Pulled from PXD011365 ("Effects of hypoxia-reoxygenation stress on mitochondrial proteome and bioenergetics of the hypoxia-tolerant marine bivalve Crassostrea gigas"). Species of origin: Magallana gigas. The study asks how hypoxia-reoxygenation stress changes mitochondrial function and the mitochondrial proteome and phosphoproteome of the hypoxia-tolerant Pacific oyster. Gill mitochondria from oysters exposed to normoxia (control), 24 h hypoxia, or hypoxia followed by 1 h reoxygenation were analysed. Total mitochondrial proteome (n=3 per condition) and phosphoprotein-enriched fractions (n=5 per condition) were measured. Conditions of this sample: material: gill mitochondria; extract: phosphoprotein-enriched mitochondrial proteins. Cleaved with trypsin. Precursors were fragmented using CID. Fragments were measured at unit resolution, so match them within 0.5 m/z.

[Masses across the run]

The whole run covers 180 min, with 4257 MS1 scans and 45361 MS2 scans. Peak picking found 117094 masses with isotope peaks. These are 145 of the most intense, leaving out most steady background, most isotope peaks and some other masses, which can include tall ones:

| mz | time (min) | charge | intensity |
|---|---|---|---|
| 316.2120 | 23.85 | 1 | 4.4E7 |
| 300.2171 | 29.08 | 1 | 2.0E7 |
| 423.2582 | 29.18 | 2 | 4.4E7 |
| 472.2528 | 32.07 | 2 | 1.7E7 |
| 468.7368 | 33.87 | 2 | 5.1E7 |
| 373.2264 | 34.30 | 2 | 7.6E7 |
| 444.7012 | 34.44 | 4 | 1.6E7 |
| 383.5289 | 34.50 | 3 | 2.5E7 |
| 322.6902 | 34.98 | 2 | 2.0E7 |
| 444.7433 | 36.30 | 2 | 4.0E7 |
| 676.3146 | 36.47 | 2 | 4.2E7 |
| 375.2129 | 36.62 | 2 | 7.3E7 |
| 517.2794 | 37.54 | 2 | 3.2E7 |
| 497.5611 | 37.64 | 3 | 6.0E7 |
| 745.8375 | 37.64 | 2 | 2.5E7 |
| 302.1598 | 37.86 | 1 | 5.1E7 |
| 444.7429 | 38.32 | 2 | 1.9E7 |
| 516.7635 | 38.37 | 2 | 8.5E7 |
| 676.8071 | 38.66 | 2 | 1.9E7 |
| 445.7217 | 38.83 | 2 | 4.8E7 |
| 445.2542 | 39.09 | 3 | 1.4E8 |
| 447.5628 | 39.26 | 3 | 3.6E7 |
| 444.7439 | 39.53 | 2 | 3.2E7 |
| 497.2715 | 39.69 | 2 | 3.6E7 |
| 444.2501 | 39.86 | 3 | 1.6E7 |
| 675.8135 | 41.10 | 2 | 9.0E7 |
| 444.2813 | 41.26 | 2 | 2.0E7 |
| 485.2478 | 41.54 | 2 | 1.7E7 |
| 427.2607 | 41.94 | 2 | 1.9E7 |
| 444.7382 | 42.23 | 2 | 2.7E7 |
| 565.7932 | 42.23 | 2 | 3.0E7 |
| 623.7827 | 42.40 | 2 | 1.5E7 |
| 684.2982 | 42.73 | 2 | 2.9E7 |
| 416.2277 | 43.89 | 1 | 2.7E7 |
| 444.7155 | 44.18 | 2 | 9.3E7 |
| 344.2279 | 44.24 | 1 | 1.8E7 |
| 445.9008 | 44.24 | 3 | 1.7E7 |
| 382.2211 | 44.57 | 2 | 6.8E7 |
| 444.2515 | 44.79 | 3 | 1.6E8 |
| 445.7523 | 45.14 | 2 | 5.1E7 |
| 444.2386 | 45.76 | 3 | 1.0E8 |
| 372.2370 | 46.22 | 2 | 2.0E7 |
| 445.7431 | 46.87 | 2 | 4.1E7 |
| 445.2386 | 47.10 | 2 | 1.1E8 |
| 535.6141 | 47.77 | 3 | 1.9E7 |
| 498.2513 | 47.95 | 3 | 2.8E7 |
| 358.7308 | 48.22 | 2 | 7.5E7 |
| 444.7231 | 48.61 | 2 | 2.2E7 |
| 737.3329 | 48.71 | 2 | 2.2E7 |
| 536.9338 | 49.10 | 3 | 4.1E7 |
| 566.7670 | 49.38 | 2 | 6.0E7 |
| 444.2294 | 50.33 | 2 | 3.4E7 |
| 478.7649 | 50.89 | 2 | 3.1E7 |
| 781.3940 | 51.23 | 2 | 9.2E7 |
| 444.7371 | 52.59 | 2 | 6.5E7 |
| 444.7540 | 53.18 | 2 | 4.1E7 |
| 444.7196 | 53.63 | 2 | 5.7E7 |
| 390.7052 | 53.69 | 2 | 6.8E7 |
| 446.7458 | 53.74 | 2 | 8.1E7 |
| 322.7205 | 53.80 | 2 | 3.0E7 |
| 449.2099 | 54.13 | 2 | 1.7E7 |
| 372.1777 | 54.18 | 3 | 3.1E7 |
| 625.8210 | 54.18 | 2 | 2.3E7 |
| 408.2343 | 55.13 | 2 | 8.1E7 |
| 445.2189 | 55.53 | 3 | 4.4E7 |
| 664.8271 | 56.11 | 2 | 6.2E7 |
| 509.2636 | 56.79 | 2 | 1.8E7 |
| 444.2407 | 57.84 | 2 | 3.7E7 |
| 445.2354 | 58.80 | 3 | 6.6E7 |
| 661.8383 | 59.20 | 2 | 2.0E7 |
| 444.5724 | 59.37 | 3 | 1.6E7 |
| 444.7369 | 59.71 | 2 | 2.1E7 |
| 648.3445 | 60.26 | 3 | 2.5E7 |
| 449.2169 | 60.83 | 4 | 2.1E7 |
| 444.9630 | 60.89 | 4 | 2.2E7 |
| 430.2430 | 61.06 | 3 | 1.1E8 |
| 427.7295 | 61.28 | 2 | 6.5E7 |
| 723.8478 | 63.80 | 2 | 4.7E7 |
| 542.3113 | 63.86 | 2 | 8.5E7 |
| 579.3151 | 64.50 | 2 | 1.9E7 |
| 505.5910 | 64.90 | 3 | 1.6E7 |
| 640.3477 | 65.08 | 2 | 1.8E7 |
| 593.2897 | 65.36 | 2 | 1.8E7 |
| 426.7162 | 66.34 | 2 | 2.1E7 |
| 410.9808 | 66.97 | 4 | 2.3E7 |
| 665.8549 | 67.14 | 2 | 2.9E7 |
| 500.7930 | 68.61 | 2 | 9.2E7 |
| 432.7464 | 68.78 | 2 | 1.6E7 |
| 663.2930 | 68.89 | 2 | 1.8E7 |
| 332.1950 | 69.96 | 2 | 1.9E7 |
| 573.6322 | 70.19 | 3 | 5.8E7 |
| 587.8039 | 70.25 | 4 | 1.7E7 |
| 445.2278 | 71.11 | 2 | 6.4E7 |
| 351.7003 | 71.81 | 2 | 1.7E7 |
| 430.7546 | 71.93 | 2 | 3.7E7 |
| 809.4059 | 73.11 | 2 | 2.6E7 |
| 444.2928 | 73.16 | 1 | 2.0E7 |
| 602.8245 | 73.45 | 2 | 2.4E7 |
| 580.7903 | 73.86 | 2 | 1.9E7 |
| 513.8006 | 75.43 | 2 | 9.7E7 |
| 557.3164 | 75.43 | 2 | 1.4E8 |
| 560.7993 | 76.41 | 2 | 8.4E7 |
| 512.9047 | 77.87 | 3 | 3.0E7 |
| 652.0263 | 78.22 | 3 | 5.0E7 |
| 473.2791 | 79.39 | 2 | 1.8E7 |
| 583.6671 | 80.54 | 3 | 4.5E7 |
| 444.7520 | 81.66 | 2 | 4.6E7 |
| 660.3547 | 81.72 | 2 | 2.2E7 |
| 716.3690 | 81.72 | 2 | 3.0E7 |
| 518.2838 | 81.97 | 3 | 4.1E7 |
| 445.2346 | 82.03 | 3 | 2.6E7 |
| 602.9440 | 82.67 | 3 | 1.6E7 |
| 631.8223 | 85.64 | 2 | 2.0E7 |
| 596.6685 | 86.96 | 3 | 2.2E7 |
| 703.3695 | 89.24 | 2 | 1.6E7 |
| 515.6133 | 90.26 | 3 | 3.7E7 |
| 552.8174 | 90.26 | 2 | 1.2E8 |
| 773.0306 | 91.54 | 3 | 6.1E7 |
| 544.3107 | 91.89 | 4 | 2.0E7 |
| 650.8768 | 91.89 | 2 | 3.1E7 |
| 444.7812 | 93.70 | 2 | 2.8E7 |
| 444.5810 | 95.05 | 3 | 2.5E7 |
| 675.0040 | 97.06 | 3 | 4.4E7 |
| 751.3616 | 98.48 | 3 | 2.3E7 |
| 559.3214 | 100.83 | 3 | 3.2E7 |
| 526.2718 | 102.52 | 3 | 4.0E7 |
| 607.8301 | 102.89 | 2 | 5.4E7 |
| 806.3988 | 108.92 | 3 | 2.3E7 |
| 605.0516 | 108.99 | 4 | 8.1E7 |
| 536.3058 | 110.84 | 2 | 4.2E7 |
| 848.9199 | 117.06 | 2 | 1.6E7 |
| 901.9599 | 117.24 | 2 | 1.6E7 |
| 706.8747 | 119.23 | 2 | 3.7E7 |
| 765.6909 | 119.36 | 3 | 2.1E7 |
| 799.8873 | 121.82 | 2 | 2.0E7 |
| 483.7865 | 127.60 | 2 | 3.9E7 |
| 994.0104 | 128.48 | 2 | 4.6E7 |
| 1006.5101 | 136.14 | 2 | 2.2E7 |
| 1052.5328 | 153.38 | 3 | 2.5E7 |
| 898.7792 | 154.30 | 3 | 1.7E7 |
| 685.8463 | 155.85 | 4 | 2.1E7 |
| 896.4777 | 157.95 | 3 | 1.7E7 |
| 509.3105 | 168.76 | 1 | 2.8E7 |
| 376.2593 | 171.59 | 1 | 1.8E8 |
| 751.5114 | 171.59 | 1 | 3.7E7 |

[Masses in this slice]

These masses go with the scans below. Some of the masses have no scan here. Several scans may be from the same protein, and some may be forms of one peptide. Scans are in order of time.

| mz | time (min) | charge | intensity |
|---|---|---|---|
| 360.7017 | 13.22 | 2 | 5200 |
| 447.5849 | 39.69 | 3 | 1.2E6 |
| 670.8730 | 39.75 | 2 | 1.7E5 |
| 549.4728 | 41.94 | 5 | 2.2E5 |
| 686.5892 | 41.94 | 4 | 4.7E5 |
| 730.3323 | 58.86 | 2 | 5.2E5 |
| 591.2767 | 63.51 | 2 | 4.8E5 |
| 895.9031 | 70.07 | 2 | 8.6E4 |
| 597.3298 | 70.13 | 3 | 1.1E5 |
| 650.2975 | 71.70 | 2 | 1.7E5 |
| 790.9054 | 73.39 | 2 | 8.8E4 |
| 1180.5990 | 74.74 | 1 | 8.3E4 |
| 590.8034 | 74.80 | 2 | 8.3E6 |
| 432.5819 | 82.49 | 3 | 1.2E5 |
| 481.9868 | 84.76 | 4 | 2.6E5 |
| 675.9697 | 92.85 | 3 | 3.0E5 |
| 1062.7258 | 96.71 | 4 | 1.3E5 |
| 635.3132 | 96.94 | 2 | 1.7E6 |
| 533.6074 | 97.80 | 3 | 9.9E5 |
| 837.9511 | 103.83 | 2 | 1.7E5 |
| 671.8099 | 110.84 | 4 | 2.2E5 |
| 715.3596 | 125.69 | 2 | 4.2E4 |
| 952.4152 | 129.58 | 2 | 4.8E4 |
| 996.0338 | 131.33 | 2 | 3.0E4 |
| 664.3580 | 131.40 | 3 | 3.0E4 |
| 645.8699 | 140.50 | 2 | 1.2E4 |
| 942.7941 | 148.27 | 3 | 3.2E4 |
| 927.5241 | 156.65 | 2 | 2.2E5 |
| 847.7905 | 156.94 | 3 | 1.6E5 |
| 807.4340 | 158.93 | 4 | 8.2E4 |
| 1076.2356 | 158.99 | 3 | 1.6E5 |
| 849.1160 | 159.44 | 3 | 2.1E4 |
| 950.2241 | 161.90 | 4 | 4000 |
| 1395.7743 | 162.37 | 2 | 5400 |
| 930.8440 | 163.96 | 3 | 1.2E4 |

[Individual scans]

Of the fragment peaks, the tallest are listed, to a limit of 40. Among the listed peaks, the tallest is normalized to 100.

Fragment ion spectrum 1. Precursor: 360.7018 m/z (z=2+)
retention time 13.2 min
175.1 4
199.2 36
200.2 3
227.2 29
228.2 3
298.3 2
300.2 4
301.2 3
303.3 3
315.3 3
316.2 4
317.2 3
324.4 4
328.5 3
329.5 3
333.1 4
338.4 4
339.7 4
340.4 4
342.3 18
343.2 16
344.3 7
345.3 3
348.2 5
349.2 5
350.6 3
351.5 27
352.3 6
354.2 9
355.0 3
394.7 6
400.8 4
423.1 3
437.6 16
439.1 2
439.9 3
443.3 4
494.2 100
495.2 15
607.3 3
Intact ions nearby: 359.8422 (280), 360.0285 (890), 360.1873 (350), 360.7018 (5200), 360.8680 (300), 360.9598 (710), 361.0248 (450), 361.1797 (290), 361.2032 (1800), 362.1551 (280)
Call: unknown

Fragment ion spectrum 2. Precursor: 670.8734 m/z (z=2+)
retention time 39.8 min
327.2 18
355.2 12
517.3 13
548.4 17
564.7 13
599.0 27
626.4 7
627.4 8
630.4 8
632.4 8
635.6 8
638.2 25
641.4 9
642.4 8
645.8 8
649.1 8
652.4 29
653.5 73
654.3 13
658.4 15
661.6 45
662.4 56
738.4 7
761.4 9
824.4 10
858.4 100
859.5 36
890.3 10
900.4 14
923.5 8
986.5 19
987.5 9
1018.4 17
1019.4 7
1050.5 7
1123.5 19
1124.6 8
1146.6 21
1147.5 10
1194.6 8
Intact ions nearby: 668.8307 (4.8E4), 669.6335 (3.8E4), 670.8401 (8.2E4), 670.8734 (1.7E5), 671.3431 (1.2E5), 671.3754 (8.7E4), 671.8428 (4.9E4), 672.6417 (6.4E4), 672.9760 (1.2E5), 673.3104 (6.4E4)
Call: SGPIKPETLAEAK
Estimated confidence: very high
Source protein: Calnexin (A0A8W8L8I4, Magallana gigas)
Ion assignments: 632.4 is y6 | 761.4 is y7 | 858.4 is y8 | 986.5 is y9 | 599.0 is y11^2+ | 627.4 is y12^2+ | 355.2 is b4 | 923.5 is b9 | 1123.5 is b11 | 1194.6 is b12 | 327.2 is a4 | 661.6 is precursor-18^2+ | 859.5 is y8 isotope | 987.5 is y9 isotope | 1124.6 is b11 isotope

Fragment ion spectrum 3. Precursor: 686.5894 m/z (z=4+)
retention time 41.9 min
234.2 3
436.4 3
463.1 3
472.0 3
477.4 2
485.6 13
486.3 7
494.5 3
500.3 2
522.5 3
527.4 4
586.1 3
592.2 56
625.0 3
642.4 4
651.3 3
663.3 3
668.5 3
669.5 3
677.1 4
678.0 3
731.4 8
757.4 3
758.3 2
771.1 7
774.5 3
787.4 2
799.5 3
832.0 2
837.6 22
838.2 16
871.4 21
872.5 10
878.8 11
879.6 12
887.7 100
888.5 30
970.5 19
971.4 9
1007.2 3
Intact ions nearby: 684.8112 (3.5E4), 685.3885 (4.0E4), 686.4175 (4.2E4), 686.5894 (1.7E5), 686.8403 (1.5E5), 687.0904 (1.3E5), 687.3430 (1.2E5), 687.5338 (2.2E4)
Call: RAISVDDNVPETESKDQKPVADDSK
Estimated confidence: high
Source protein: XK-related protein (CGI_10026220, K1QE53, Magallana gigas)
Ion assignments: 234.2 is y2 | 731.4 is y7 | 774.5 is y14^2+ | 887.7 is y16^2+ | 592.2 is y16^3+ | 527.4 is b5 | 642.4 is b6 | 871.4 is b8 | 436.4 is b8^2+ | 970.5 is b9 | 1007.2 is b18^2+ | 837.6 is b23^3+ | 878.8 is b16^2+ or y16-18^2+ | 872.5 is b8 isotope | 971.4 is b9 isotope

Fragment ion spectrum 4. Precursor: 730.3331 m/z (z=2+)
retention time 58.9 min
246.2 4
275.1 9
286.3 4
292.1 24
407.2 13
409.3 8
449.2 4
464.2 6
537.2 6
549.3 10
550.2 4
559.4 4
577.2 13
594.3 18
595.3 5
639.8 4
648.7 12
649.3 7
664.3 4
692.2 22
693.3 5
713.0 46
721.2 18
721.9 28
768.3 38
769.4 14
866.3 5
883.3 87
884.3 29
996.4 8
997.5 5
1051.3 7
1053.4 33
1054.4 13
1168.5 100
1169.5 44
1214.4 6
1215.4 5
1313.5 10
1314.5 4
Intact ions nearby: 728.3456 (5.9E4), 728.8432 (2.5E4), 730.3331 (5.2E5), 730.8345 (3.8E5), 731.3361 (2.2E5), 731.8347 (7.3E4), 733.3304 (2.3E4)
Call: YQDGIDC[+71.0371]GGAYVK
Estimated confidence: high
Source protein: Calnexin (A0A8W8L8I4, Magallana gigas)
Ion assignments: 246.2 is y2 | 409.3 is y3 | 537.2 is y5 | 594.3 is y6 | 768.3 is y7 | 883.3 is y8 | 996.4 is y9 | 1053.4 is y10 | 1168.5 is y11 | 648.7 is y12^2+ | 292.1 is b2 | 407.2 is b3 | 464.2 is b4 | 577.2 is b5 | 692.2 is b6 | 1051.3 is b10 | 1214.4 is b11 | 1313.5 is b12 | 639.8 is y12-18^2+ | 275.1 is b2-17 | 559.4 is b5-18 | 549.3 is a5 | 664.3 is a6 | 721.2 is precursor-18^2+ | 595.3 is y6 isotope | 693.3 is b6 isotope | 769.4 is y7 isotope | 884.3 is y8 isotope | 997.5 is y9 isotope | 1054.4 is y10 isotope | 1169.5 is y11 isotope | 1215.4 is b11 isotope | 1314.5 is b12 isotope

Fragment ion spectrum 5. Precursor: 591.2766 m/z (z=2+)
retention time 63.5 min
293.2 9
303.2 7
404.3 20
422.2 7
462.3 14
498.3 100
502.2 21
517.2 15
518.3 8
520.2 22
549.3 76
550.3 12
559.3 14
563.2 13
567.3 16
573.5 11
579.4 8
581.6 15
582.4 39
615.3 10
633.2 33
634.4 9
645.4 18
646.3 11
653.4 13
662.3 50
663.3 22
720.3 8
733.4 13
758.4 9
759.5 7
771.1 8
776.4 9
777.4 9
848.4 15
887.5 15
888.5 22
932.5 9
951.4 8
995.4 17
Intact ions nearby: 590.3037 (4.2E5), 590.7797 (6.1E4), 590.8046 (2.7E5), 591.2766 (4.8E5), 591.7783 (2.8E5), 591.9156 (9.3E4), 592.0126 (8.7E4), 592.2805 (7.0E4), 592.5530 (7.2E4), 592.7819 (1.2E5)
Call: SVM[+15.9949]DAISDATR
Estimated confidence: very high
Source protein: Calnexin (A0A8W8L8I4, Magallana gigas)
Ion assignments: 462.3 is y4 | 549.3 is y5 | 662.3 is y6 | 733.4 is y7 | 848.4 is y8 | 995.4 is y9 | 498.3 is y9^2+ | 520.2 is b5 | 633.2 is b6 | 720.3 is b7 | 502.2 is b5-18 | 615.3 is b6-18 | 582.4 is precursor-18^2+ | 550.3 is y5 isotope | 634.4 is b6 isotope | 663.3 is y6 isotope

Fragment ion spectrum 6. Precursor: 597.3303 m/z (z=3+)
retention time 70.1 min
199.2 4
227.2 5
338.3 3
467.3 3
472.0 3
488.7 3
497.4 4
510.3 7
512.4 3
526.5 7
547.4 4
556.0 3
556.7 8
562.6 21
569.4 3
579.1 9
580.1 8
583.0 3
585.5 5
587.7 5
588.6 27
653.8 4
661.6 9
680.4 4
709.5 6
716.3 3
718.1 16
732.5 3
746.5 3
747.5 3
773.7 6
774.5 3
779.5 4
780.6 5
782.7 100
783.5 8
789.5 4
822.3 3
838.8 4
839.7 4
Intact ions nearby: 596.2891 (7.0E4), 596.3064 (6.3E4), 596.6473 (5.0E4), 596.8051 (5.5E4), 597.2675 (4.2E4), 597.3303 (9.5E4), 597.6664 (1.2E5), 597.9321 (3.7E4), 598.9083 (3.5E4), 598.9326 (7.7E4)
Call: IIEINNQSVVAVPHEK
Estimated confidence: very high
Source protein: Protein lin-10 (CGI_10017177, K1Q7P5, Magallana gigas)
Ion assignments: 510.3 is y4 | 779.5 is y7 | 661.6 is y12^2+ | 718.1 is y13^2+ | 782.7 is y14^2+ | 227.2 is b2 | 556.0 is b10^2+ | 338.3 is b3-18 | 199.2 is a2

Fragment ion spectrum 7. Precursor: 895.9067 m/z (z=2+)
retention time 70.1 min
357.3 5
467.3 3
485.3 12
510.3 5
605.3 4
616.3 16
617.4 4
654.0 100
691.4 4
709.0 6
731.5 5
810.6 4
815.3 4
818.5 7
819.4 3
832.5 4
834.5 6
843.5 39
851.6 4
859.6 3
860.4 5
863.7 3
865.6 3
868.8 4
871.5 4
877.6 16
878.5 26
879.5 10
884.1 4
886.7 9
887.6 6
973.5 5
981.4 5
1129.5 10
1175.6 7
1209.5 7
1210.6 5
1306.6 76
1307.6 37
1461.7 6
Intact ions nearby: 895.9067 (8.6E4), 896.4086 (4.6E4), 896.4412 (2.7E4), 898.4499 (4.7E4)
Call: GLDAQPPMYSDPESQR
Estimated confidence: high
Source protein: Transmembrane protein 272-like (A0A8W8KNI3, Magallana gigas)
Ion assignments: 616.3 is y5 | 731.5 is y6 | 818.5 is y7 | 981.4 is y8 | 1209.5 is y10 | 605.3 is y10^2+ | 1306.6 is y11 | 654.0 is y11^2+ | 357.3 is b4 | 485.3 is b5 | 810.6 is b8 | 973.5 is b9 | 1175.6 is b11 | 709.0 is y12-18^2+ | 467.3 is b5-18 | 886.7 is precursor-18^2+ | 617.4 is y5 isotope | 819.4 is y7 isotope | 1210.6 is y10 isotope | 1307.6 is y11 isotope

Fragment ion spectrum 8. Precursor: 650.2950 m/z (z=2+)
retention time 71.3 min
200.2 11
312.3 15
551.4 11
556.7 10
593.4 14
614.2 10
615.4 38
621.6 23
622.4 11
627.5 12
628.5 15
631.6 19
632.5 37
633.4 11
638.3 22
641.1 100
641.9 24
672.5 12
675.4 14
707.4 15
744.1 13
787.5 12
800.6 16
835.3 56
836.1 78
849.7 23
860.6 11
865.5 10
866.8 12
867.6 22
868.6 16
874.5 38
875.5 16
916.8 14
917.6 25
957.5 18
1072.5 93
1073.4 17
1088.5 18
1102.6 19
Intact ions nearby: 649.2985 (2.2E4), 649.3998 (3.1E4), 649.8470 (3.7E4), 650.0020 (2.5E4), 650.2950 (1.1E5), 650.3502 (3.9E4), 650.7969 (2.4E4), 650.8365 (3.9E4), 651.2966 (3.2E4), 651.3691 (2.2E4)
Call: NIDSYNSIMDK
Estimated confidence: high
Source protein: E3 ubiquitin-protein ligase LRSAM1 (A0A8W8LG22, Magallana gigas)
Ion assignments: 957.5 is y8 | 1072.5 is y9 | 200.2 is a2 | 593.4 is y5 or b5 | 707.4 is y6 or b6 | 641.1 is precursor-18^2+ | 1073.4 is y9 isotope

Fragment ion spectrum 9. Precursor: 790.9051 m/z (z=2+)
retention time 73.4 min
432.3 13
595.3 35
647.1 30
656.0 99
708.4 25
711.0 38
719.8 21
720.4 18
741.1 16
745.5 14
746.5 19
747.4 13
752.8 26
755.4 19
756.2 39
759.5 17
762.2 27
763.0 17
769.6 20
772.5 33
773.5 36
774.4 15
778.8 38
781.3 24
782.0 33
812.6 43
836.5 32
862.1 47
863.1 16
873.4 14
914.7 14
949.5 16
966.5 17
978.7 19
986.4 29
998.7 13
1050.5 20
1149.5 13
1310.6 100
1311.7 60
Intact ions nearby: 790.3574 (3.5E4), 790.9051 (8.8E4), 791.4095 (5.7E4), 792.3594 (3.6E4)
Call: AAQPYTLQIYNNGK
Estimated confidence: very high
Source protein: SH2 domain-containing protein (A0A8W8IUE0, Magallana gigas)
Ion assignments: 432.3 is y4 | 595.3 is y5 | 708.4 is y6 | 836.5 is y7 | 949.5 is y8 | 1050.5 is y9 | 1310.6 is y11 | 656.0 is y11^2+ | 755.4 is y13^2+ | 745.5 is b7 | 873.4 is b8 | 986.4 is b9 | 1149.5 is b10 | 746.5 is y13-18^2+ | 782.0 is precursor-18^2+ | 1311.7 is y11 isotope

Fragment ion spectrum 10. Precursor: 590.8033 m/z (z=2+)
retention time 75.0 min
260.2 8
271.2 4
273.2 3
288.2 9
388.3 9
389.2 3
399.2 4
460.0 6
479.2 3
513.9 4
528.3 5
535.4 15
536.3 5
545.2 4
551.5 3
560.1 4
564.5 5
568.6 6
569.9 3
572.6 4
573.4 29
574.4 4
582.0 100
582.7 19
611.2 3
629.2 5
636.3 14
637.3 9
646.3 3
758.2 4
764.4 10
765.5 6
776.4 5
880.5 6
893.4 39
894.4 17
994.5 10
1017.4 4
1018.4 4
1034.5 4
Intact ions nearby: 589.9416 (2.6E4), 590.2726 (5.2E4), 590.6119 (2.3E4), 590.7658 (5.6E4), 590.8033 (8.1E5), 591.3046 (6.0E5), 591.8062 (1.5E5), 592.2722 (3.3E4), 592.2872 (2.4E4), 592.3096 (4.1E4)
Call: WTEQTFQIK
Estimated confidence: very high
Source protein: Calnexin (A0A8W8L8I4, Magallana gigas)
Ion assignments: 260.2 is y2 | 388.3 is y3 | 535.4 is y4 | 636.3 is y5 | 764.4 is y6 | 893.4 is y7 | 994.5 is y8 | 288.2 is b2 | 545.2 is b4 | 646.3 is b5 | 1034.5 is b8 | 399.2 is b3-18 | 528.3 is b4-17 | 629.2 is b5-17 | 776.4 is b6-17 | 1017.4 is b8-17 | 582.0 is precursor-18^2+ | 582.7 is precursor-17^2+ | 536.3 is y4 isotope | 765.5 is y6 isotope | 894.4 is y7 isotope

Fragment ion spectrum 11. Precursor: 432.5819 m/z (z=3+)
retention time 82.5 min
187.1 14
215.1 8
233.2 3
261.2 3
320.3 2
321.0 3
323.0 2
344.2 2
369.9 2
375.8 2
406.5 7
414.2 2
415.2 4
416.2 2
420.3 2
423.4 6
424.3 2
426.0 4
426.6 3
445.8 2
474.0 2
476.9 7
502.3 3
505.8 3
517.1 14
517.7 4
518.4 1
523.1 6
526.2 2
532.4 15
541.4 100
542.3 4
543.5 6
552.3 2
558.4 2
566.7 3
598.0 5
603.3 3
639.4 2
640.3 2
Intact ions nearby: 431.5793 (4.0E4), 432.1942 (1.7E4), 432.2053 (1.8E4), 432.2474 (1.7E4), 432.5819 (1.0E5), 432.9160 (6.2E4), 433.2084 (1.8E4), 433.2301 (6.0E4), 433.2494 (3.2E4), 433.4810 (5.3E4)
Call: TLETLVIDVHR
Estimated confidence: very high
Source protein: E3 ubiquitin-protein ligase LRSAM1 (A0A8W8LG22, Magallana gigas)
Ion assignments: 526.2 is y4 | 476.9 is y8^2+ | 541.4 is y9^2+ | 598.0 is y10^2+ | 215.1 is b2 | 532.4 is y9-18^2+ | 187.1 is a2

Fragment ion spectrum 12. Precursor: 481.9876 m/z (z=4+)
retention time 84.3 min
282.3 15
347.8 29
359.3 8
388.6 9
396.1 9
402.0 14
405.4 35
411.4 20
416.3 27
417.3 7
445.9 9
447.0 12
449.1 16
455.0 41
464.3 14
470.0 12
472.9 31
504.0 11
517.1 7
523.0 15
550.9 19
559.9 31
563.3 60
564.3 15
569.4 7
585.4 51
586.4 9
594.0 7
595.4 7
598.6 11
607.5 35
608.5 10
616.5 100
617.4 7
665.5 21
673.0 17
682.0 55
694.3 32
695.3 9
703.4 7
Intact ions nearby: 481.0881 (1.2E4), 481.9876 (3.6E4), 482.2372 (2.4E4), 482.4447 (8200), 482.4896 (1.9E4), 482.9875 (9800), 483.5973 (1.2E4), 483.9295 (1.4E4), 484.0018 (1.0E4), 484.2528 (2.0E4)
Call: QFHDKTPYTIMFGPDK
Estimated confidence: very high
Source protein: Calnexin (A0A8W8L8I4, Magallana gigas)
Ion assignments: 359.3 is y3 | 416.3 is y4 | 563.3 is y5 | 282.3 is y5^2+ | 694.3 is y6 | 347.8 is y6^2+ | 559.9 is b9^2+ | 616.5 is b10^2+ | 411.4 is b10^3+ | 682.0 is b11^2+ | 396.1 is b3-17 | 607.5 is b10-18^2+ | 673.0 is b11-18^2+ | 455.0 is y8^2+ or b11^3+ | 550.9 is b9-18^2+ or y14^3+ | 417.3 is y4 isotope | 564.3 is y5 isotope | 695.3 is y6 isotope

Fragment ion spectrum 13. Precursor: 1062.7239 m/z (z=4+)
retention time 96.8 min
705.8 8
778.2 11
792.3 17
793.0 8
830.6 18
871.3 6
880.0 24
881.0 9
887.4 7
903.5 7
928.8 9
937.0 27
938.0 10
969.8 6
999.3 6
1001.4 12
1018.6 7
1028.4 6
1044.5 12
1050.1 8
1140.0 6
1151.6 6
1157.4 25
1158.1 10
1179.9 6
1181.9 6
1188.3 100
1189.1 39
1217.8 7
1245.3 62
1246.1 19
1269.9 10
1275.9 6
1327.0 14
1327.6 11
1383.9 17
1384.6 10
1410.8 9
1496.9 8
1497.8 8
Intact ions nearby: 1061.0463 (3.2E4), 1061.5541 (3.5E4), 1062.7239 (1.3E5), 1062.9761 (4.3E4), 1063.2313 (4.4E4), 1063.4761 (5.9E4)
Call: GHVEPEEPQEDYANYNPDQNEEESSVNKN[+0.9840]GLSIADSLK as its M+1 isotope
Estimated confidence: low
Source protein: SH2 domain-containing protein (A0A8W8IUE0, Magallana gigas), if the peptide is right
Ion assignments: 903.5 is y9 | 1018.6 is y10 | 1140.0 is y21^2+ | 1188.3 is y22^2+ | 1245.3 is y23^2+ | 830.6 is y23^3+ | 1327.0 is y24^2+ | 1383.9 is y25^2+ | 1157.4 is y31^3+ | 1275.9 is y34^3+ | 778.2 is b7 | 705.8 is b12^2+ | 880.0 is b15^2+ | 937.0 is b16^2+

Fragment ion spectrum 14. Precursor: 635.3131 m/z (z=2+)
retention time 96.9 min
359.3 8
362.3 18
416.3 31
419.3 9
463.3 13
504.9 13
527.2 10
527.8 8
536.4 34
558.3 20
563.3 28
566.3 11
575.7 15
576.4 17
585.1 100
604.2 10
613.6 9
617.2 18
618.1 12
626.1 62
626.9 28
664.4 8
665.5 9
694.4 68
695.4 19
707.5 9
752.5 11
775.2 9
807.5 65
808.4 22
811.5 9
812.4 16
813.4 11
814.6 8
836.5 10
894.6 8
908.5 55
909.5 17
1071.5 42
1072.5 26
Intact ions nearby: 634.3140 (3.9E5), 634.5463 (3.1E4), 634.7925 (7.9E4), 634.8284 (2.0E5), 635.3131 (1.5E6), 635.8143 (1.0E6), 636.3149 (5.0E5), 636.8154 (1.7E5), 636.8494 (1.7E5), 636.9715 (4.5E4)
Compared with scan 12, this peptide measures about 655.31 Da lighter. The peaks in common include that scan's y3, y4, y5 and y6.
Call: TPYTIMFGPDK
Estimated confidence: very high
Source protein: Calnexin (A0A8W8L8I4, Magallana gigas)
Ion assignments: 359.3 is y3 | 416.3 is y4 | 563.3 is y5 | 694.4 is y6 | 807.5 is y7 | 908.5 is y8 | 1071.5 is y9 | 536.4 is y9^2+ | 585.1 is y10^2+ | 362.3 is b3 | 463.3 is b4 | 576.4 is b5 | 707.5 is b6 | 558.3 is b5-18 | 836.5 is b7-18 | 626.1 is precursor-18^2+ | 695.4 is y6 isotope | 808.4 is y7 isotope | 909.5 is y8 isotope | 1072.5 is y9 isotope

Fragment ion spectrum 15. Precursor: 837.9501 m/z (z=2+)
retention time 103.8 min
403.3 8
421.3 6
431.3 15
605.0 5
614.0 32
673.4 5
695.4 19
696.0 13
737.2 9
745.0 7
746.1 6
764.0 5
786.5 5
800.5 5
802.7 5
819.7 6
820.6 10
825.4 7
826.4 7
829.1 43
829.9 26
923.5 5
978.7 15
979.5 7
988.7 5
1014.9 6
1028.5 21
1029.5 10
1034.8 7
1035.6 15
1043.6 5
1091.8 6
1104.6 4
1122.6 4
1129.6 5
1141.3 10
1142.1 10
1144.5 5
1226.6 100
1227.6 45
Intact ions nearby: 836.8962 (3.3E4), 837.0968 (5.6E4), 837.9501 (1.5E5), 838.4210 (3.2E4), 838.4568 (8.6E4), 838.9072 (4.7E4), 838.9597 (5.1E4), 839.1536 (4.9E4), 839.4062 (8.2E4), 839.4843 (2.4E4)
Call: LATYPTPENIVELSK
Estimated confidence: high
Source protein: 39S ribosomal protein L9, mitochondrial (CGI_10012755, K1P3R7, Magallana gigas)
Ion assignments: 1028.5 is y9 | 1129.6 is y10 | 1226.6 is y11 | 614.0 is y11^2+ | 695.4 is y12^2+ | 431.3 is b4-18 | 421.3 is a4 | 829.1 is precursor-18^2+ | 1029.5 is y9 isotope | 1227.6 is y11 isotope

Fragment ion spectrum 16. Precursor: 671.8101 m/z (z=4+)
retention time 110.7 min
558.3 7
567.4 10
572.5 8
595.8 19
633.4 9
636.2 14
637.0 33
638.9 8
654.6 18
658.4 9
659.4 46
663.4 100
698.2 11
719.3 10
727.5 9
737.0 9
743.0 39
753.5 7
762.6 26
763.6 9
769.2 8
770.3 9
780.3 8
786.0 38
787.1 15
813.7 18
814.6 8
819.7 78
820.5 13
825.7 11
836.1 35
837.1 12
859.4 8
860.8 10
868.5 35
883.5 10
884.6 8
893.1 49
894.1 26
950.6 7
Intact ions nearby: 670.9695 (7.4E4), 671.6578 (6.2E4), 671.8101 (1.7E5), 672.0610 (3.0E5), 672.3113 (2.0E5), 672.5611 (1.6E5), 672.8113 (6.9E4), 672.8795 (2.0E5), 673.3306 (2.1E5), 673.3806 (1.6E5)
Call: NNTEAEQLNFEQNMHDAMAVIHK
Estimated confidence: very high
Source protein: Ubiquitin carboxyl-terminal hydrolase (CGI_10018382, K1R2Y0, Magallana gigas)
Ion assignments: 567.4 is y5 | 762.6 is y13^2+ | 836.1 is y14^2+ | 893.1 is y15^2+ | 743.0 is y19^3+ | 786.0 is y20^3+ | 819.7 is y21^3+ | 659.4 is b6 | 753.5 is y13-18^2+ | 637.0 is b11-18^2+ | 698.2 is y6 or y12^2+ | 769.2 is y7 or b7-18

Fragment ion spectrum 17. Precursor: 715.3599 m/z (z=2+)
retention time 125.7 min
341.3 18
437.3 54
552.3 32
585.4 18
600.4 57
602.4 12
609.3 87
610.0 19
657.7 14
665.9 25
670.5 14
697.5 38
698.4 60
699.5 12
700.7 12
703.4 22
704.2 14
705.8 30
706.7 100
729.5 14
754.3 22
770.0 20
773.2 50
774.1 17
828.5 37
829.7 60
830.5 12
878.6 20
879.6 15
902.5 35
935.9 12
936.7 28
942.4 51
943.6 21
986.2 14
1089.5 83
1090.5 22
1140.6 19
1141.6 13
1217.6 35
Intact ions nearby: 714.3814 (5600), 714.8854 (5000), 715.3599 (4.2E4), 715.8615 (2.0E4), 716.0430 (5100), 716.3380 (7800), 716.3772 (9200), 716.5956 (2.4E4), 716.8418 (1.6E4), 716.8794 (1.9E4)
Call: VLQFNIYDFDR
Estimated confidence: very high
Source protein: C2 domain-containing protein (A0A8W8JB65, Magallana gigas)
Ion assignments: 437.3 is y3 | 552.3 is y4 | 828.5 is y6 | 942.4 is y7 | 1089.5 is y8 | 1217.6 is y9 | 609.3 is y9^2+ | 665.9 is y10^2+ | 341.3 is b3 | 602.4 is b5 | 878.6 is b7 | 1140.6 is b9 | 585.4 is b5-17 | 697.5 is b6-18 | 706.7 is precursor-18^2+ | 943.6 is y7 isotope | 1090.5 is y8 isotope | 1141.6 is b9 isotope

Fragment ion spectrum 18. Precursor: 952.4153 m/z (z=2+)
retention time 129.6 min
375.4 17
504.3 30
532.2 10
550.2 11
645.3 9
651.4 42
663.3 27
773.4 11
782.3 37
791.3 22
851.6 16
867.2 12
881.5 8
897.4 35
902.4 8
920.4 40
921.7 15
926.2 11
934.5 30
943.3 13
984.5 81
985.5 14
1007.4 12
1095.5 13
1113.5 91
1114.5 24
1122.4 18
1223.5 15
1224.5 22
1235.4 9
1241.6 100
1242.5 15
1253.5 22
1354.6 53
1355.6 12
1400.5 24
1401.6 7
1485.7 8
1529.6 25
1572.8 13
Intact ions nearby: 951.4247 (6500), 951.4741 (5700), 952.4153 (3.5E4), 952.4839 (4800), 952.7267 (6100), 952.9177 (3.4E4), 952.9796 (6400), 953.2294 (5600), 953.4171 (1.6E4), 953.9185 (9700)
Call: AMESMLQESDMFESLR
Estimated confidence: very high
Source protein: E3 ubiquitin-protein ligase LRSAM1 (A0A8W8LG22, Magallana gigas)
Ion assignments: 375.4 is y3 | 504.3 is y4 | 651.4 is y5 | 782.3 is y6 | 897.4 is y7 | 984.5 is y8 | 1113.5 is y9 | 1241.6 is y10 | 1354.6 is y11 | 1485.7 is y12 | 1572.8 is y13 | 851.6 is y14^2+ | 550.2 is b5 | 663.3 is b6 | 791.3 is b7 | 920.4 is b8 | 1007.4 is b9 | 1122.4 is b10 | 1253.5 is b11 | 1400.5 is b12 | 1529.6 is b13 | 1095.5 is y9-18 | 1223.5 is y10-18 | 1224.5 is y10-17 | 532.2 is b5-18 | 645.3 is b6-18 | 773.4 is b7-18 | 902.4 is b8-18 | 1235.4 is b11-18 | 943.3 is precursor-18^2+ | 985.5 is y8 isotope | 1114.5 is y9 isotope | 1242.5 is y10 isotope | 1355.6 is y11 isotope | 1401.6 is b12 isotope

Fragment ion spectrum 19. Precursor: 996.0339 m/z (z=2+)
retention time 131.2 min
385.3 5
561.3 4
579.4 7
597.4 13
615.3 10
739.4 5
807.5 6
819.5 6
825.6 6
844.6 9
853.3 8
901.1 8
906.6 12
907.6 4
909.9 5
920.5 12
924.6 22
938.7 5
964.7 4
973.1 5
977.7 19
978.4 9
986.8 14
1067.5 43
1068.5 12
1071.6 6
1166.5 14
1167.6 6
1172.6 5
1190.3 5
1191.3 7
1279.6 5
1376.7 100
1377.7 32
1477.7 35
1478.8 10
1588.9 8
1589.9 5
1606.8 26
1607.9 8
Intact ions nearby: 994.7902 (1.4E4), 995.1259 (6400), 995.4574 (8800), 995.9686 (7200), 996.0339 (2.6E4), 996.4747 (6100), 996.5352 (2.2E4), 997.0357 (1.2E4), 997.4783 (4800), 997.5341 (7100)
Call: ATLVETPLVFTEETVVDK
Estimated confidence: very high
Source protein: 39S ribosomal protein L9, mitochondrial (CGI_10012755, K1P3R7, Magallana gigas)
Ion assignments: 561.3 is y5 | 819.5 is y7 | 920.5 is y8 | 1067.5 is y9 | 1166.5 is y10 | 1279.6 is y11 | 1376.7 is y12 | 1477.7 is y13 | 739.4 is y13^2+ | 1606.8 is y14 | 853.3 is y15^2+ | 909.9 is y16^2+ | 385.3 is b4 | 615.3 is b6 | 825.6 is b8 | 924.6 is b9 | 1071.6 is b10 | 1172.6 is b11 | 1588.9 is y14-18 | 844.6 is y15-18^2+ | 901.1 is y16-18^2+ | 597.4 is b6-18 | 807.5 is b8-18 | 906.6 is b9-18 | 986.8 is precursor-18^2+ | 907.6 is b9-18 isotope | 1068.5 is y9 isotope | 1167.6 is y10 isotope | 1377.7 is y12 isotope | 1478.8 is y13 isotope | 1589.9 is y14-18 isotope | 1607.9 is y14 isotope

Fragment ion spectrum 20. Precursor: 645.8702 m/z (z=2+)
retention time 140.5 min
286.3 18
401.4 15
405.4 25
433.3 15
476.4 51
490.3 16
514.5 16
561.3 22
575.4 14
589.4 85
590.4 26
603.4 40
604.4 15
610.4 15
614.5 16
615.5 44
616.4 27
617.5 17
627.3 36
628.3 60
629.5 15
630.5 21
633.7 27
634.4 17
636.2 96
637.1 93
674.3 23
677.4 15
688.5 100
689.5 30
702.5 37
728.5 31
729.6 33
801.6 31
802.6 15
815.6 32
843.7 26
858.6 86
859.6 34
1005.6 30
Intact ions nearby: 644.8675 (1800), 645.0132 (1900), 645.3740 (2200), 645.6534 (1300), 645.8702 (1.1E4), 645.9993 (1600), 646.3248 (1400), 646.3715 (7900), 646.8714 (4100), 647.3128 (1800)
Call: LGDFGLVLDLTK
Estimated confidence: very high
Source protein: Membrane-associated tyrosine- and threonine-specific cdc2-inhibitory kinase (A0A8W8NJQ7, Magallana gigas)
Ion assignments: 476.4 is y4 | 589.4 is y5 | 688.5 is y6 | 801.6 is y7 | 401.4 is y7^2+ | 858.6 is y8 | 1005.6 is y9 | 286.3 is b3 | 433.3 is b4 | 490.3 is b5 | 603.4 is b6 | 702.5 is b7 | 815.6 is b8 | 405.4 is a4 | 575.4 is a6 | 590.4 is y5 isotope | 604.4 is b6 isotope | 689.5 is y6 isotope | 802.6 is y7 isotope | 859.6 is y8 isotope

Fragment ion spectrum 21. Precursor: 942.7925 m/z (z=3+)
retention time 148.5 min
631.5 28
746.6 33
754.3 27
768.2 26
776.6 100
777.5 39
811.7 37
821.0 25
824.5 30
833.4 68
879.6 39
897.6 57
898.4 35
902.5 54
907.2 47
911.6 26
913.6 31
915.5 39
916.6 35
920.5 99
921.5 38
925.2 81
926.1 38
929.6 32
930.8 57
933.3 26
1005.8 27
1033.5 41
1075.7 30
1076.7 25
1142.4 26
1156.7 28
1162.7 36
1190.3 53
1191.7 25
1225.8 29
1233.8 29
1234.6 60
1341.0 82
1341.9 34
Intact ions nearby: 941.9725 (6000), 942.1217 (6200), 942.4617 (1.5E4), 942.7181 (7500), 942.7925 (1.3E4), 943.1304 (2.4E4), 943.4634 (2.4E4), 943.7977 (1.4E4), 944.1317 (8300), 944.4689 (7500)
Call: IVDVSYGGENGFNQAIELSSDSLANVK
Estimated confidence: high
Source protein: Eukaryotic peptide chain release factor subunit 1 (CGI_10024132, K1PX23, Magallana gigas)
Ion assignments: 631.5 is y6 | 746.6 is y7 | 833.4 is y8 | 1033.5 is y10 | 1162.7 is y11 | 1075.7 is y21^2+ | 776.6 is b15^2+ | 1142.4 is b22^2+ | 1341.0 is b26^2+ | 1191.7 is y23-18^2+ | 920.5 is y9 or b9

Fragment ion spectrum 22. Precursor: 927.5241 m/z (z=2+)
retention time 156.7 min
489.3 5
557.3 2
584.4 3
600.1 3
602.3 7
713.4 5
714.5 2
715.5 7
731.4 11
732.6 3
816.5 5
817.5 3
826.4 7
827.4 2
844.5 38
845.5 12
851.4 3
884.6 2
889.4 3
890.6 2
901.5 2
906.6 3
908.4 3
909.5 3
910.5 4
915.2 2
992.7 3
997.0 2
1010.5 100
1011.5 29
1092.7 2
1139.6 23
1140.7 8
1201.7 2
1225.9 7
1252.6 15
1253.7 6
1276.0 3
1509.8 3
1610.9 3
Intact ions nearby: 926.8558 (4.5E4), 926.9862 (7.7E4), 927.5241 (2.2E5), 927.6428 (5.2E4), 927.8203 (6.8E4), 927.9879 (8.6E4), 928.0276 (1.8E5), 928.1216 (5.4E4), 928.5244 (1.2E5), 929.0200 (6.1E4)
Call: FLLDILEPPNLMLTPK
Estimated confidence: high
Source protein: E3 ubiquitin-protein ligase LRSAM1 (A0A8W8LG22, Magallana gigas)
Ion assignments: 1010.5 is y9 | 1139.6 is y10 | 1252.6 is y11 | 489.3 is b4 | 602.3 is b5 | 715.5 is b6 | 844.5 is b7 | 1509.8 is b13 | 1610.9 is b14 | 992.7 is y9-18 | 584.4 is b5-18 | 826.4 is b7-18 | 845.5 is b7 isotope | 1011.5 is y9 isotope | 1140.7 is y10 isotope | 1253.7 is y11 isotope

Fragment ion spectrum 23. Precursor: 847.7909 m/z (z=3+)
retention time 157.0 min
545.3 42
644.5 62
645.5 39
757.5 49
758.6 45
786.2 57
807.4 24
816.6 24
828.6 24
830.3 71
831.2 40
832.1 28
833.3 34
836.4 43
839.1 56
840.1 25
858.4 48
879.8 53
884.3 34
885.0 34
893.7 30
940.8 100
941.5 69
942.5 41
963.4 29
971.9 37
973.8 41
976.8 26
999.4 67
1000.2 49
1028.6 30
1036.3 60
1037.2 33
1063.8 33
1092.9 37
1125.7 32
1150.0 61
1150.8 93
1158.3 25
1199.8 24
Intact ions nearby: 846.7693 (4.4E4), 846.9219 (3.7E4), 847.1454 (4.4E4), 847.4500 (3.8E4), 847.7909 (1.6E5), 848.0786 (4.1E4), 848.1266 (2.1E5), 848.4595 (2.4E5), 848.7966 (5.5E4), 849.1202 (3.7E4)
Call: ITQQINMIEEELAGLTLVELQR
Estimated confidence: high
Source protein: E3 ubiquitin-protein ligase LRSAM1 (A0A8W8LG22, Magallana gigas)
Ion assignments: 545.3 is y4 | 644.5 is y5 | 757.5 is y6 | 858.4 is y7 | 1028.6 is y9 | 1036.3 is y18^2+ | 786.2 is b14^2+ | 999.4 is b18^2+ | 1063.8 is b19^2+

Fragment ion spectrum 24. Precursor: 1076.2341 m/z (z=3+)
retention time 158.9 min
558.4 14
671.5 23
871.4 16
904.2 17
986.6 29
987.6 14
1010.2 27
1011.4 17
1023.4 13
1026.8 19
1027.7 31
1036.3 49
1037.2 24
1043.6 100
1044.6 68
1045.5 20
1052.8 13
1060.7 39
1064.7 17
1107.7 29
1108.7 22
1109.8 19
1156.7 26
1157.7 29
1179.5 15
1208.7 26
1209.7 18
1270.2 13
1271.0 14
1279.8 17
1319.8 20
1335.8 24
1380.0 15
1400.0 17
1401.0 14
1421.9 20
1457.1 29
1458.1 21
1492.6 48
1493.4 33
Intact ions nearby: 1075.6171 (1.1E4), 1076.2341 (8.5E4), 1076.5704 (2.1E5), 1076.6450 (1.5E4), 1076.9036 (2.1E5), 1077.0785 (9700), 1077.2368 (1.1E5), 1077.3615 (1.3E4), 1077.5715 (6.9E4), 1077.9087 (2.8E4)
Call: VKLEPGQEIITPEQIMTYLGDSILENAPK
Estimated confidence: high
Source protein: Ubiquitin carboxyl-terminal hydrolase (CGI_10018382, K1R2Y0, Magallana gigas)
Ion assignments: 558.4 is y5 | 671.5 is y6 | 871.4 is y8 | 986.6 is y9 | 1043.6 is y10 | 1156.7 is y11 | 1319.8 is y12 | 1010.2 is y18^2+ | 1060.7 is y19^2+ | 1107.7 is b10 | 1208.7 is b11 | 904.2 is b16^2+ | 1036.3 is b18^2+ | 1400.0 is b25^2+ | 1457.1 is b26^2+ | 1492.6 is b27^2+ | 987.6 is y9 isotope | 1044.6 is y10 isotope | 1108.7 is b10 isotope | 1209.7 is b11 isotope

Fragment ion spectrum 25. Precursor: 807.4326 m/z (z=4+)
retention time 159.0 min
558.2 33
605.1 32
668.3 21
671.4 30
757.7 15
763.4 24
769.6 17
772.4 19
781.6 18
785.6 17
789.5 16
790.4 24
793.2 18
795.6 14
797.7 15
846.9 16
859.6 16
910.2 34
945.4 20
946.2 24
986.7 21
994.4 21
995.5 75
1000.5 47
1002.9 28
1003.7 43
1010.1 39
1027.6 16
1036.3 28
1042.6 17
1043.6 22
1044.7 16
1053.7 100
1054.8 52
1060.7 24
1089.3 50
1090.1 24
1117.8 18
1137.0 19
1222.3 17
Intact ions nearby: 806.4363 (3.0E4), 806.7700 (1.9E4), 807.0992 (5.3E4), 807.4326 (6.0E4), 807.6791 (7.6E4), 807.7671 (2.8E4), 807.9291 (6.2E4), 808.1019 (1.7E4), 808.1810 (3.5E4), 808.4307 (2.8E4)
The same neutral mass as scan 24, in a different charge state and at about the same time. The peaks in common include scan 24's b18^2+, y5, y6, y9, y10, y18^2+ and y19^2+.
Call: VKLEPGQEIITPEQIMTYLGDSILENAPK
Estimated confidence: high
Source protein: Ubiquitin carboxyl-terminal hydrolase (CGI_10018382, K1R2Y0, Magallana gigas)
Ion assignments: 558.2 is y5 | 671.4 is y6 | 986.7 is y9 | 1043.6 is y10 | 1010.1 is y18^2+ | 1060.7 is y19^2+ | 605.1 is b11^2+ | 1036.3 is b18^2+ | 1222.3 is b22^2+ | 1044.7 is y10 isotope

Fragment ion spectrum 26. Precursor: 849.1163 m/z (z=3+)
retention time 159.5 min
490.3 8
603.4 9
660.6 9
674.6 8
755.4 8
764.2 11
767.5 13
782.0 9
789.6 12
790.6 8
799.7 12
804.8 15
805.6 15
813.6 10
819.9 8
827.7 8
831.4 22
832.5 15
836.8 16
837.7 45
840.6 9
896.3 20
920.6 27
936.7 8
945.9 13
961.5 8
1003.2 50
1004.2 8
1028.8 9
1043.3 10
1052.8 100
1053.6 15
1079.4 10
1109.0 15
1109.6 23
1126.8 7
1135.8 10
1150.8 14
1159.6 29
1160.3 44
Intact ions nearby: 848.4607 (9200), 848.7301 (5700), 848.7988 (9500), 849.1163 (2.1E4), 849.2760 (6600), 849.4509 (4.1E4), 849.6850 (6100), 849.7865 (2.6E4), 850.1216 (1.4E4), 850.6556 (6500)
Call: LNTIVDVTQELHYVMDAITLTR
Estimated confidence: very high
Source protein: Uroporphyrinogen decarboxylase (CGI_10021237, K1R4Q6, Magallana gigas)
Ion assignments: 490.3 is y4 | 603.4 is y5 | 674.6 is y6 | 789.6 is y7 | 920.6 is y8 | 660.6 is y11^2+ | 896.3 is y15^2+ | 945.9 is y16^2+ | 1003.2 is y17^2+ | 1052.8 is y18^2+ | 1109.0 is y19^2+ | 1159.6 is y20^2+ | 755.4 is b7 | 764.2 is b13^2+ | 813.6 is b14^2+ | 1028.8 is b18^2+ | 1079.4 is b19^2+ | 1135.8 is b20^2+ | 1126.8 is b20-18^2+

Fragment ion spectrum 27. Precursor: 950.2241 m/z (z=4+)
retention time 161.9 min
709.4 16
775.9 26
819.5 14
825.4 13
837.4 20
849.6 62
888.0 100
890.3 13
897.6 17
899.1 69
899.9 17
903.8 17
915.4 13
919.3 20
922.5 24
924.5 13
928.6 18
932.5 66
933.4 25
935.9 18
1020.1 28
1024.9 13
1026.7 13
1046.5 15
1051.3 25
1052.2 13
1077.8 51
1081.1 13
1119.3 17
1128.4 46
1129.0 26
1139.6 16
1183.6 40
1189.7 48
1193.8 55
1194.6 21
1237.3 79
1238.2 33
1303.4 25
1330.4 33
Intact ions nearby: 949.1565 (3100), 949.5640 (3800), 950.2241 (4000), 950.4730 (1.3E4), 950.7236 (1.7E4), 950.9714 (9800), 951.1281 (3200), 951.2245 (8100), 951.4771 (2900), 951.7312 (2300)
Call: MTPINAVGLELWSMTDEIVFDNFLVTDDKGVAEK
Estimated confidence: high
Source protein: Calnexin (A0A8W8L8I4, Magallana gigas)
Ion assignments: 775.9 is y14^2+ | 849.6 is y15^2+ | 899.1 is y16^2+ | 1020.1 is y18^2+ | 1077.8 is y19^2+ | 1128.4 is y20^2+ | 1193.8 is y21^2+ | 1237.3 is y22^2+ | 825.4 is y22^3+ | 1330.4 is y23^2+ | 1189.7 is y32^3+ | 897.6 is b9 | 1026.7 is b10 | 1139.6 is b11 | 1051.3 is b19^2+ | 935.9 is b17-18^2+ | 1119.3 is y30^3+ or y20-18^2+

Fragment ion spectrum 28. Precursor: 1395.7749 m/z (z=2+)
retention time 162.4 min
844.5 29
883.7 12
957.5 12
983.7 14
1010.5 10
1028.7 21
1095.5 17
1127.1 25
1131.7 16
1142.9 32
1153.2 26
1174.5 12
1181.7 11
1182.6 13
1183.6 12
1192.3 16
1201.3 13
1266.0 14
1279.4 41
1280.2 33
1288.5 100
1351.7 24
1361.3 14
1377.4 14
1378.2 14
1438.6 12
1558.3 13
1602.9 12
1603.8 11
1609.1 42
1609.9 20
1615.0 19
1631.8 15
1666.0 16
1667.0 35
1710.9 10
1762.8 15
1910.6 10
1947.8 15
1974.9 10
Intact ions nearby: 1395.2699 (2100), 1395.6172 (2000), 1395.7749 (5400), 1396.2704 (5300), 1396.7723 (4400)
Call: DVPIITQNEN[+0.9840]GPC[+57.0215]PLLAIMNILLLK
Estimated confidence: moderate
Competing matches: DVPIITQNENGPC[+57.0215]PLLAIMNILLLK as its M+1 isotope - very low; DVPIITQN[+0.9840]ENGPC[+57.0215]PLLAIMNILLLK - very low
A deamidated peptide is hard to tell from a heavier isotope of the unmodified one.
Source protein: Ubiquitin carboxyl-terminal hydrolase (CGI_10018382, K1R2Y0, Magallana gigas)
Ion assignments for the first candidate: 844.5 is y7 | 957.5 is y8 | 1028.7 is y9 | 1351.7 is y12 | 1609.1 is y14 | 1666.0 is y15 | 1127.1 is y20^2+ | 1288.5 is y23^2+ | 1010.5 is b9 | 1182.6 is b11 | 1279.4 is b12 | 1762.8 is b16 | 1631.8 is b15-18 | 1183.6 is b11 isotope | 1280.2 is b12 isotope | 1609.9 is y14 isotope

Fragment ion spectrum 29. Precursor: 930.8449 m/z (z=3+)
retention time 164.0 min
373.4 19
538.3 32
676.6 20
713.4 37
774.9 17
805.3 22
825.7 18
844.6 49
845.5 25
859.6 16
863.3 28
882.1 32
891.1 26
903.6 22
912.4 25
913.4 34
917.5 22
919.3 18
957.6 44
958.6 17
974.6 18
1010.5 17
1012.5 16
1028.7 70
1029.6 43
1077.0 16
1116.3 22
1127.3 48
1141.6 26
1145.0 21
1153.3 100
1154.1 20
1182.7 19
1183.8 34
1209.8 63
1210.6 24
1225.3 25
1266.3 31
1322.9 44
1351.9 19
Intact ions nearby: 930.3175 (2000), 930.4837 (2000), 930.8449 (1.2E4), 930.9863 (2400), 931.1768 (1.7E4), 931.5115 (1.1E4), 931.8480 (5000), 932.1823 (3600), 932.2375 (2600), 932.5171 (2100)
Call: DVPIITQNEN[+0.9840]GPC[+57.0215]PLLAIMNILLLK
Estimated confidence: very high
Source protein: Ubiquitin carboxyl-terminal hydrolase (CGI_10018382, K1R2Y0, Magallana gigas)
Ion assignments: 373.4 is y3 | 713.4 is y6 | 844.6 is y7 | 957.6 is y8 | 1028.7 is y9 | 1141.6 is y10 | 1351.9 is y12 | 676.6 is y12^2+ | 805.3 is y14^2+ | 891.1 is y16^2+ | 1012.5 is y18^2+ | 1077.0 is y19^2+ | 1127.3 is y20^2+ | 1183.8 is y21^2+ | 538.3 is b5 | 1010.5 is b9 | 1182.7 is b11 | 825.7 is b15^2+ | 882.1 is b16^2+ | 917.5 is b17^2+ | 1153.3 is b21^2+ | 1209.8 is b22^2+ | 1266.3 is b23^2+ | 1322.9 is b24^2+ | 845.5 is y7 isotope | 958.6 is y8 isotope | 1029.6 is y9 isotope

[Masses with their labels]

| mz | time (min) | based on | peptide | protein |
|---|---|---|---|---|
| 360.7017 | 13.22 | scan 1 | unassigned | - |
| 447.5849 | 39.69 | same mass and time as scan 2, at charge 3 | SGPIKPETLAEAK | Calnexin (A0A8W8L8I4) |
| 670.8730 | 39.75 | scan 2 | SGPIKPETLAEAK | Calnexin (A0A8W8L8I4) |
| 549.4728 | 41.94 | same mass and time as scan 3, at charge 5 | RAISVDDNVPETESKDQKPVADDSK | XK-related protein (K1QE53) |
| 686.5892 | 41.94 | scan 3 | RAISVDDNVPETESKDQKPVADDSK | XK-related protein (K1QE53) |
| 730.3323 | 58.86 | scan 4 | YQDGIDC[+71.0371]GGAYVK | Calnexin (A0A8W8L8I4) |
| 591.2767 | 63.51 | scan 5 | SVM[+15.9949]DAISDATR | Calnexin (A0A8W8L8I4) |
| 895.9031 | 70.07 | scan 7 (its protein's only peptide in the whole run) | GLDAQPPMYSDPESQR | Transmembrane protein 272-like (A0A8W8KNI3) (rests on one peptide) |
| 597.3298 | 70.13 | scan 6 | IIEINNQSVVAVPHEK | Protein lin-10 (K1Q7P5) |
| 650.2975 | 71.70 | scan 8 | NIDSYNSIMDK | E3 ubiquitin-protein ligase LRSAM1 (A0A8W8LG22) |
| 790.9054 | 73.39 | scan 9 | AAQPYTLQIYNNGK | SH2 domain-containing protein (A0A8W8IUE0) |
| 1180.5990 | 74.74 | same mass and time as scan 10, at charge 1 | WTEQTFQIK | Calnexin (A0A8W8L8I4) |
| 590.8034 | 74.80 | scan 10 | WTEQTFQIK | Calnexin (A0A8W8L8I4) |
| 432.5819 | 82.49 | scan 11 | TLETLVIDVHR | E3 ubiquitin-protein ligase LRSAM1 (A0A8W8LG22) |
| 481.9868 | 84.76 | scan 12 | QFHDKTPYTIMFGPDK | Calnexin (A0A8W8L8I4) |
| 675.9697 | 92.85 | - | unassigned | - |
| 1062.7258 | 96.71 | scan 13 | GHVEPEEPQEDYANYNPDQNEEESSVNKN[+0.9840]GLSIADSLK as its M+1 isotope (uncertain) | SH2 domain-containing protein (A0A8W8IUE0), if the peptide is right |
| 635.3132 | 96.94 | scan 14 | TPYTIMFGPDK | Calnexin (A0A8W8L8I4) |
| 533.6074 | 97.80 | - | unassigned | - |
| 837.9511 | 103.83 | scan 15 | LATYPTPENIVELSK | 39S ribosomal protein L9, mitochondrial (K1P3R7) |
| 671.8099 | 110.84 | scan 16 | NNTEAEQLNFEQNMHDAMAVIHK | Ubiquitin carboxyl-terminal hydrolase (K1R2Y0) |
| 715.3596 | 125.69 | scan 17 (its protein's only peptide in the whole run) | VLQFNIYDFDR | C2 domain-containing protein (A0A8W8JB65) (rests on one peptide) |
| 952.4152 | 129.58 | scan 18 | AMESMLQESDMFESLR | E3 ubiquitin-protein ligase LRSAM1 (A0A8W8LG22) |
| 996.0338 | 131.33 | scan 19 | ATLVETPLVFTEETVVDK | 39S ribosomal protein L9, mitochondrial (K1P3R7) |
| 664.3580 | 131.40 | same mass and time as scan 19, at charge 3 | ATLVETPLVFTEETVVDK | 39S ribosomal protein L9, mitochondrial (K1P3R7) |
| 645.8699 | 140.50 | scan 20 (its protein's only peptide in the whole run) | LGDFGLVLDLTK | Membrane-associated tyrosine- and threonine-specific cdc2-inhibitory kinase (A0A8W8NJQ7) (rests on one peptide) |
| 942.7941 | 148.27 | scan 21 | IVDVSYGGENGFNQAIELSSDSLANVK | Eukaryotic peptide chain release factor subunit 1 (K1PX23) |
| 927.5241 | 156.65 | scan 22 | FLLDILEPPNLMLTPK | E3 ubiquitin-protein ligase LRSAM1 (A0A8W8LG22) |
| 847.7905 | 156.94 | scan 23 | ITQQINMIEEELAGLTLVELQR | E3 ubiquitin-protein ligase LRSAM1 (A0A8W8LG22) |
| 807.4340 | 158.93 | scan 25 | VKLEPGQEIITPEQIMTYLGDSILENAPK | Ubiquitin carboxyl-terminal hydrolase (K1R2Y0) |
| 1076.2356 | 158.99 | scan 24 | VKLEPGQEIITPEQIMTYLGDSILENAPK | Ubiquitin carboxyl-terminal hydrolase (K1R2Y0) |
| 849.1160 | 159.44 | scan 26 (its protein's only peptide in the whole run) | LNTIVDVTQELHYVMDAITLTR | Uroporphyrinogen decarboxylase (K1R4Q6) (rests on one peptide) |
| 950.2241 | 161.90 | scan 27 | MTPINAVGLELWSMTDEIVFDNFLVTDDKGVAEK | Calnexin (A0A8W8L8I4) |
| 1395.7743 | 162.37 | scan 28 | DVPIITQNEN[+0.9840]GPC[+57.0215]PLLAIMNILLLK (uncertain) | Ubiquitin carboxyl-terminal hydrolase (K1R2Y0) |
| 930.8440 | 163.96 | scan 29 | DVPIITQNEN[+0.9840]GPC[+57.0215]PLLAIMNILLLK | Ubiquitin carboxyl-terminal hydrolase (K1R2Y0) |

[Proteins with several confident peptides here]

- Scans 2, 4, 5, 10, 12, 14 and 27: 7 peptides of Calnexin (A0A8W8L8I4, Magallana gigas). These scans cover residues 197-209, 221-236, 459-501, 513-523 and 594-606 of its 687 residues.
- Scans 8, 11, 18, 22 and 23: 5 peptides of E3 ubiquitin-protein ligase LRSAM1 (A0A8W8LG22, Magallana gigas). These scans cover residues 231-241, 275-290, 308-318, 444-459 and 528-549 of its 814 residues.
- Scans 15 and 19: 2 peptides of 39S ribosomal protein L9, mitochondrial (CGI_10012755, K1P3R7, Magallana gigas). These scans cover residues 21-35 and 130-147 of its 195 residues.
- Scans 16, 24, 25, 28 and 29: 3 peptides of Ubiquitin carboxyl-terminal hydrolase (CGI_10018382, K1R2Y0, Magallana gigas). These scans cover residues 178-202 and 205-256 of its 569 residues.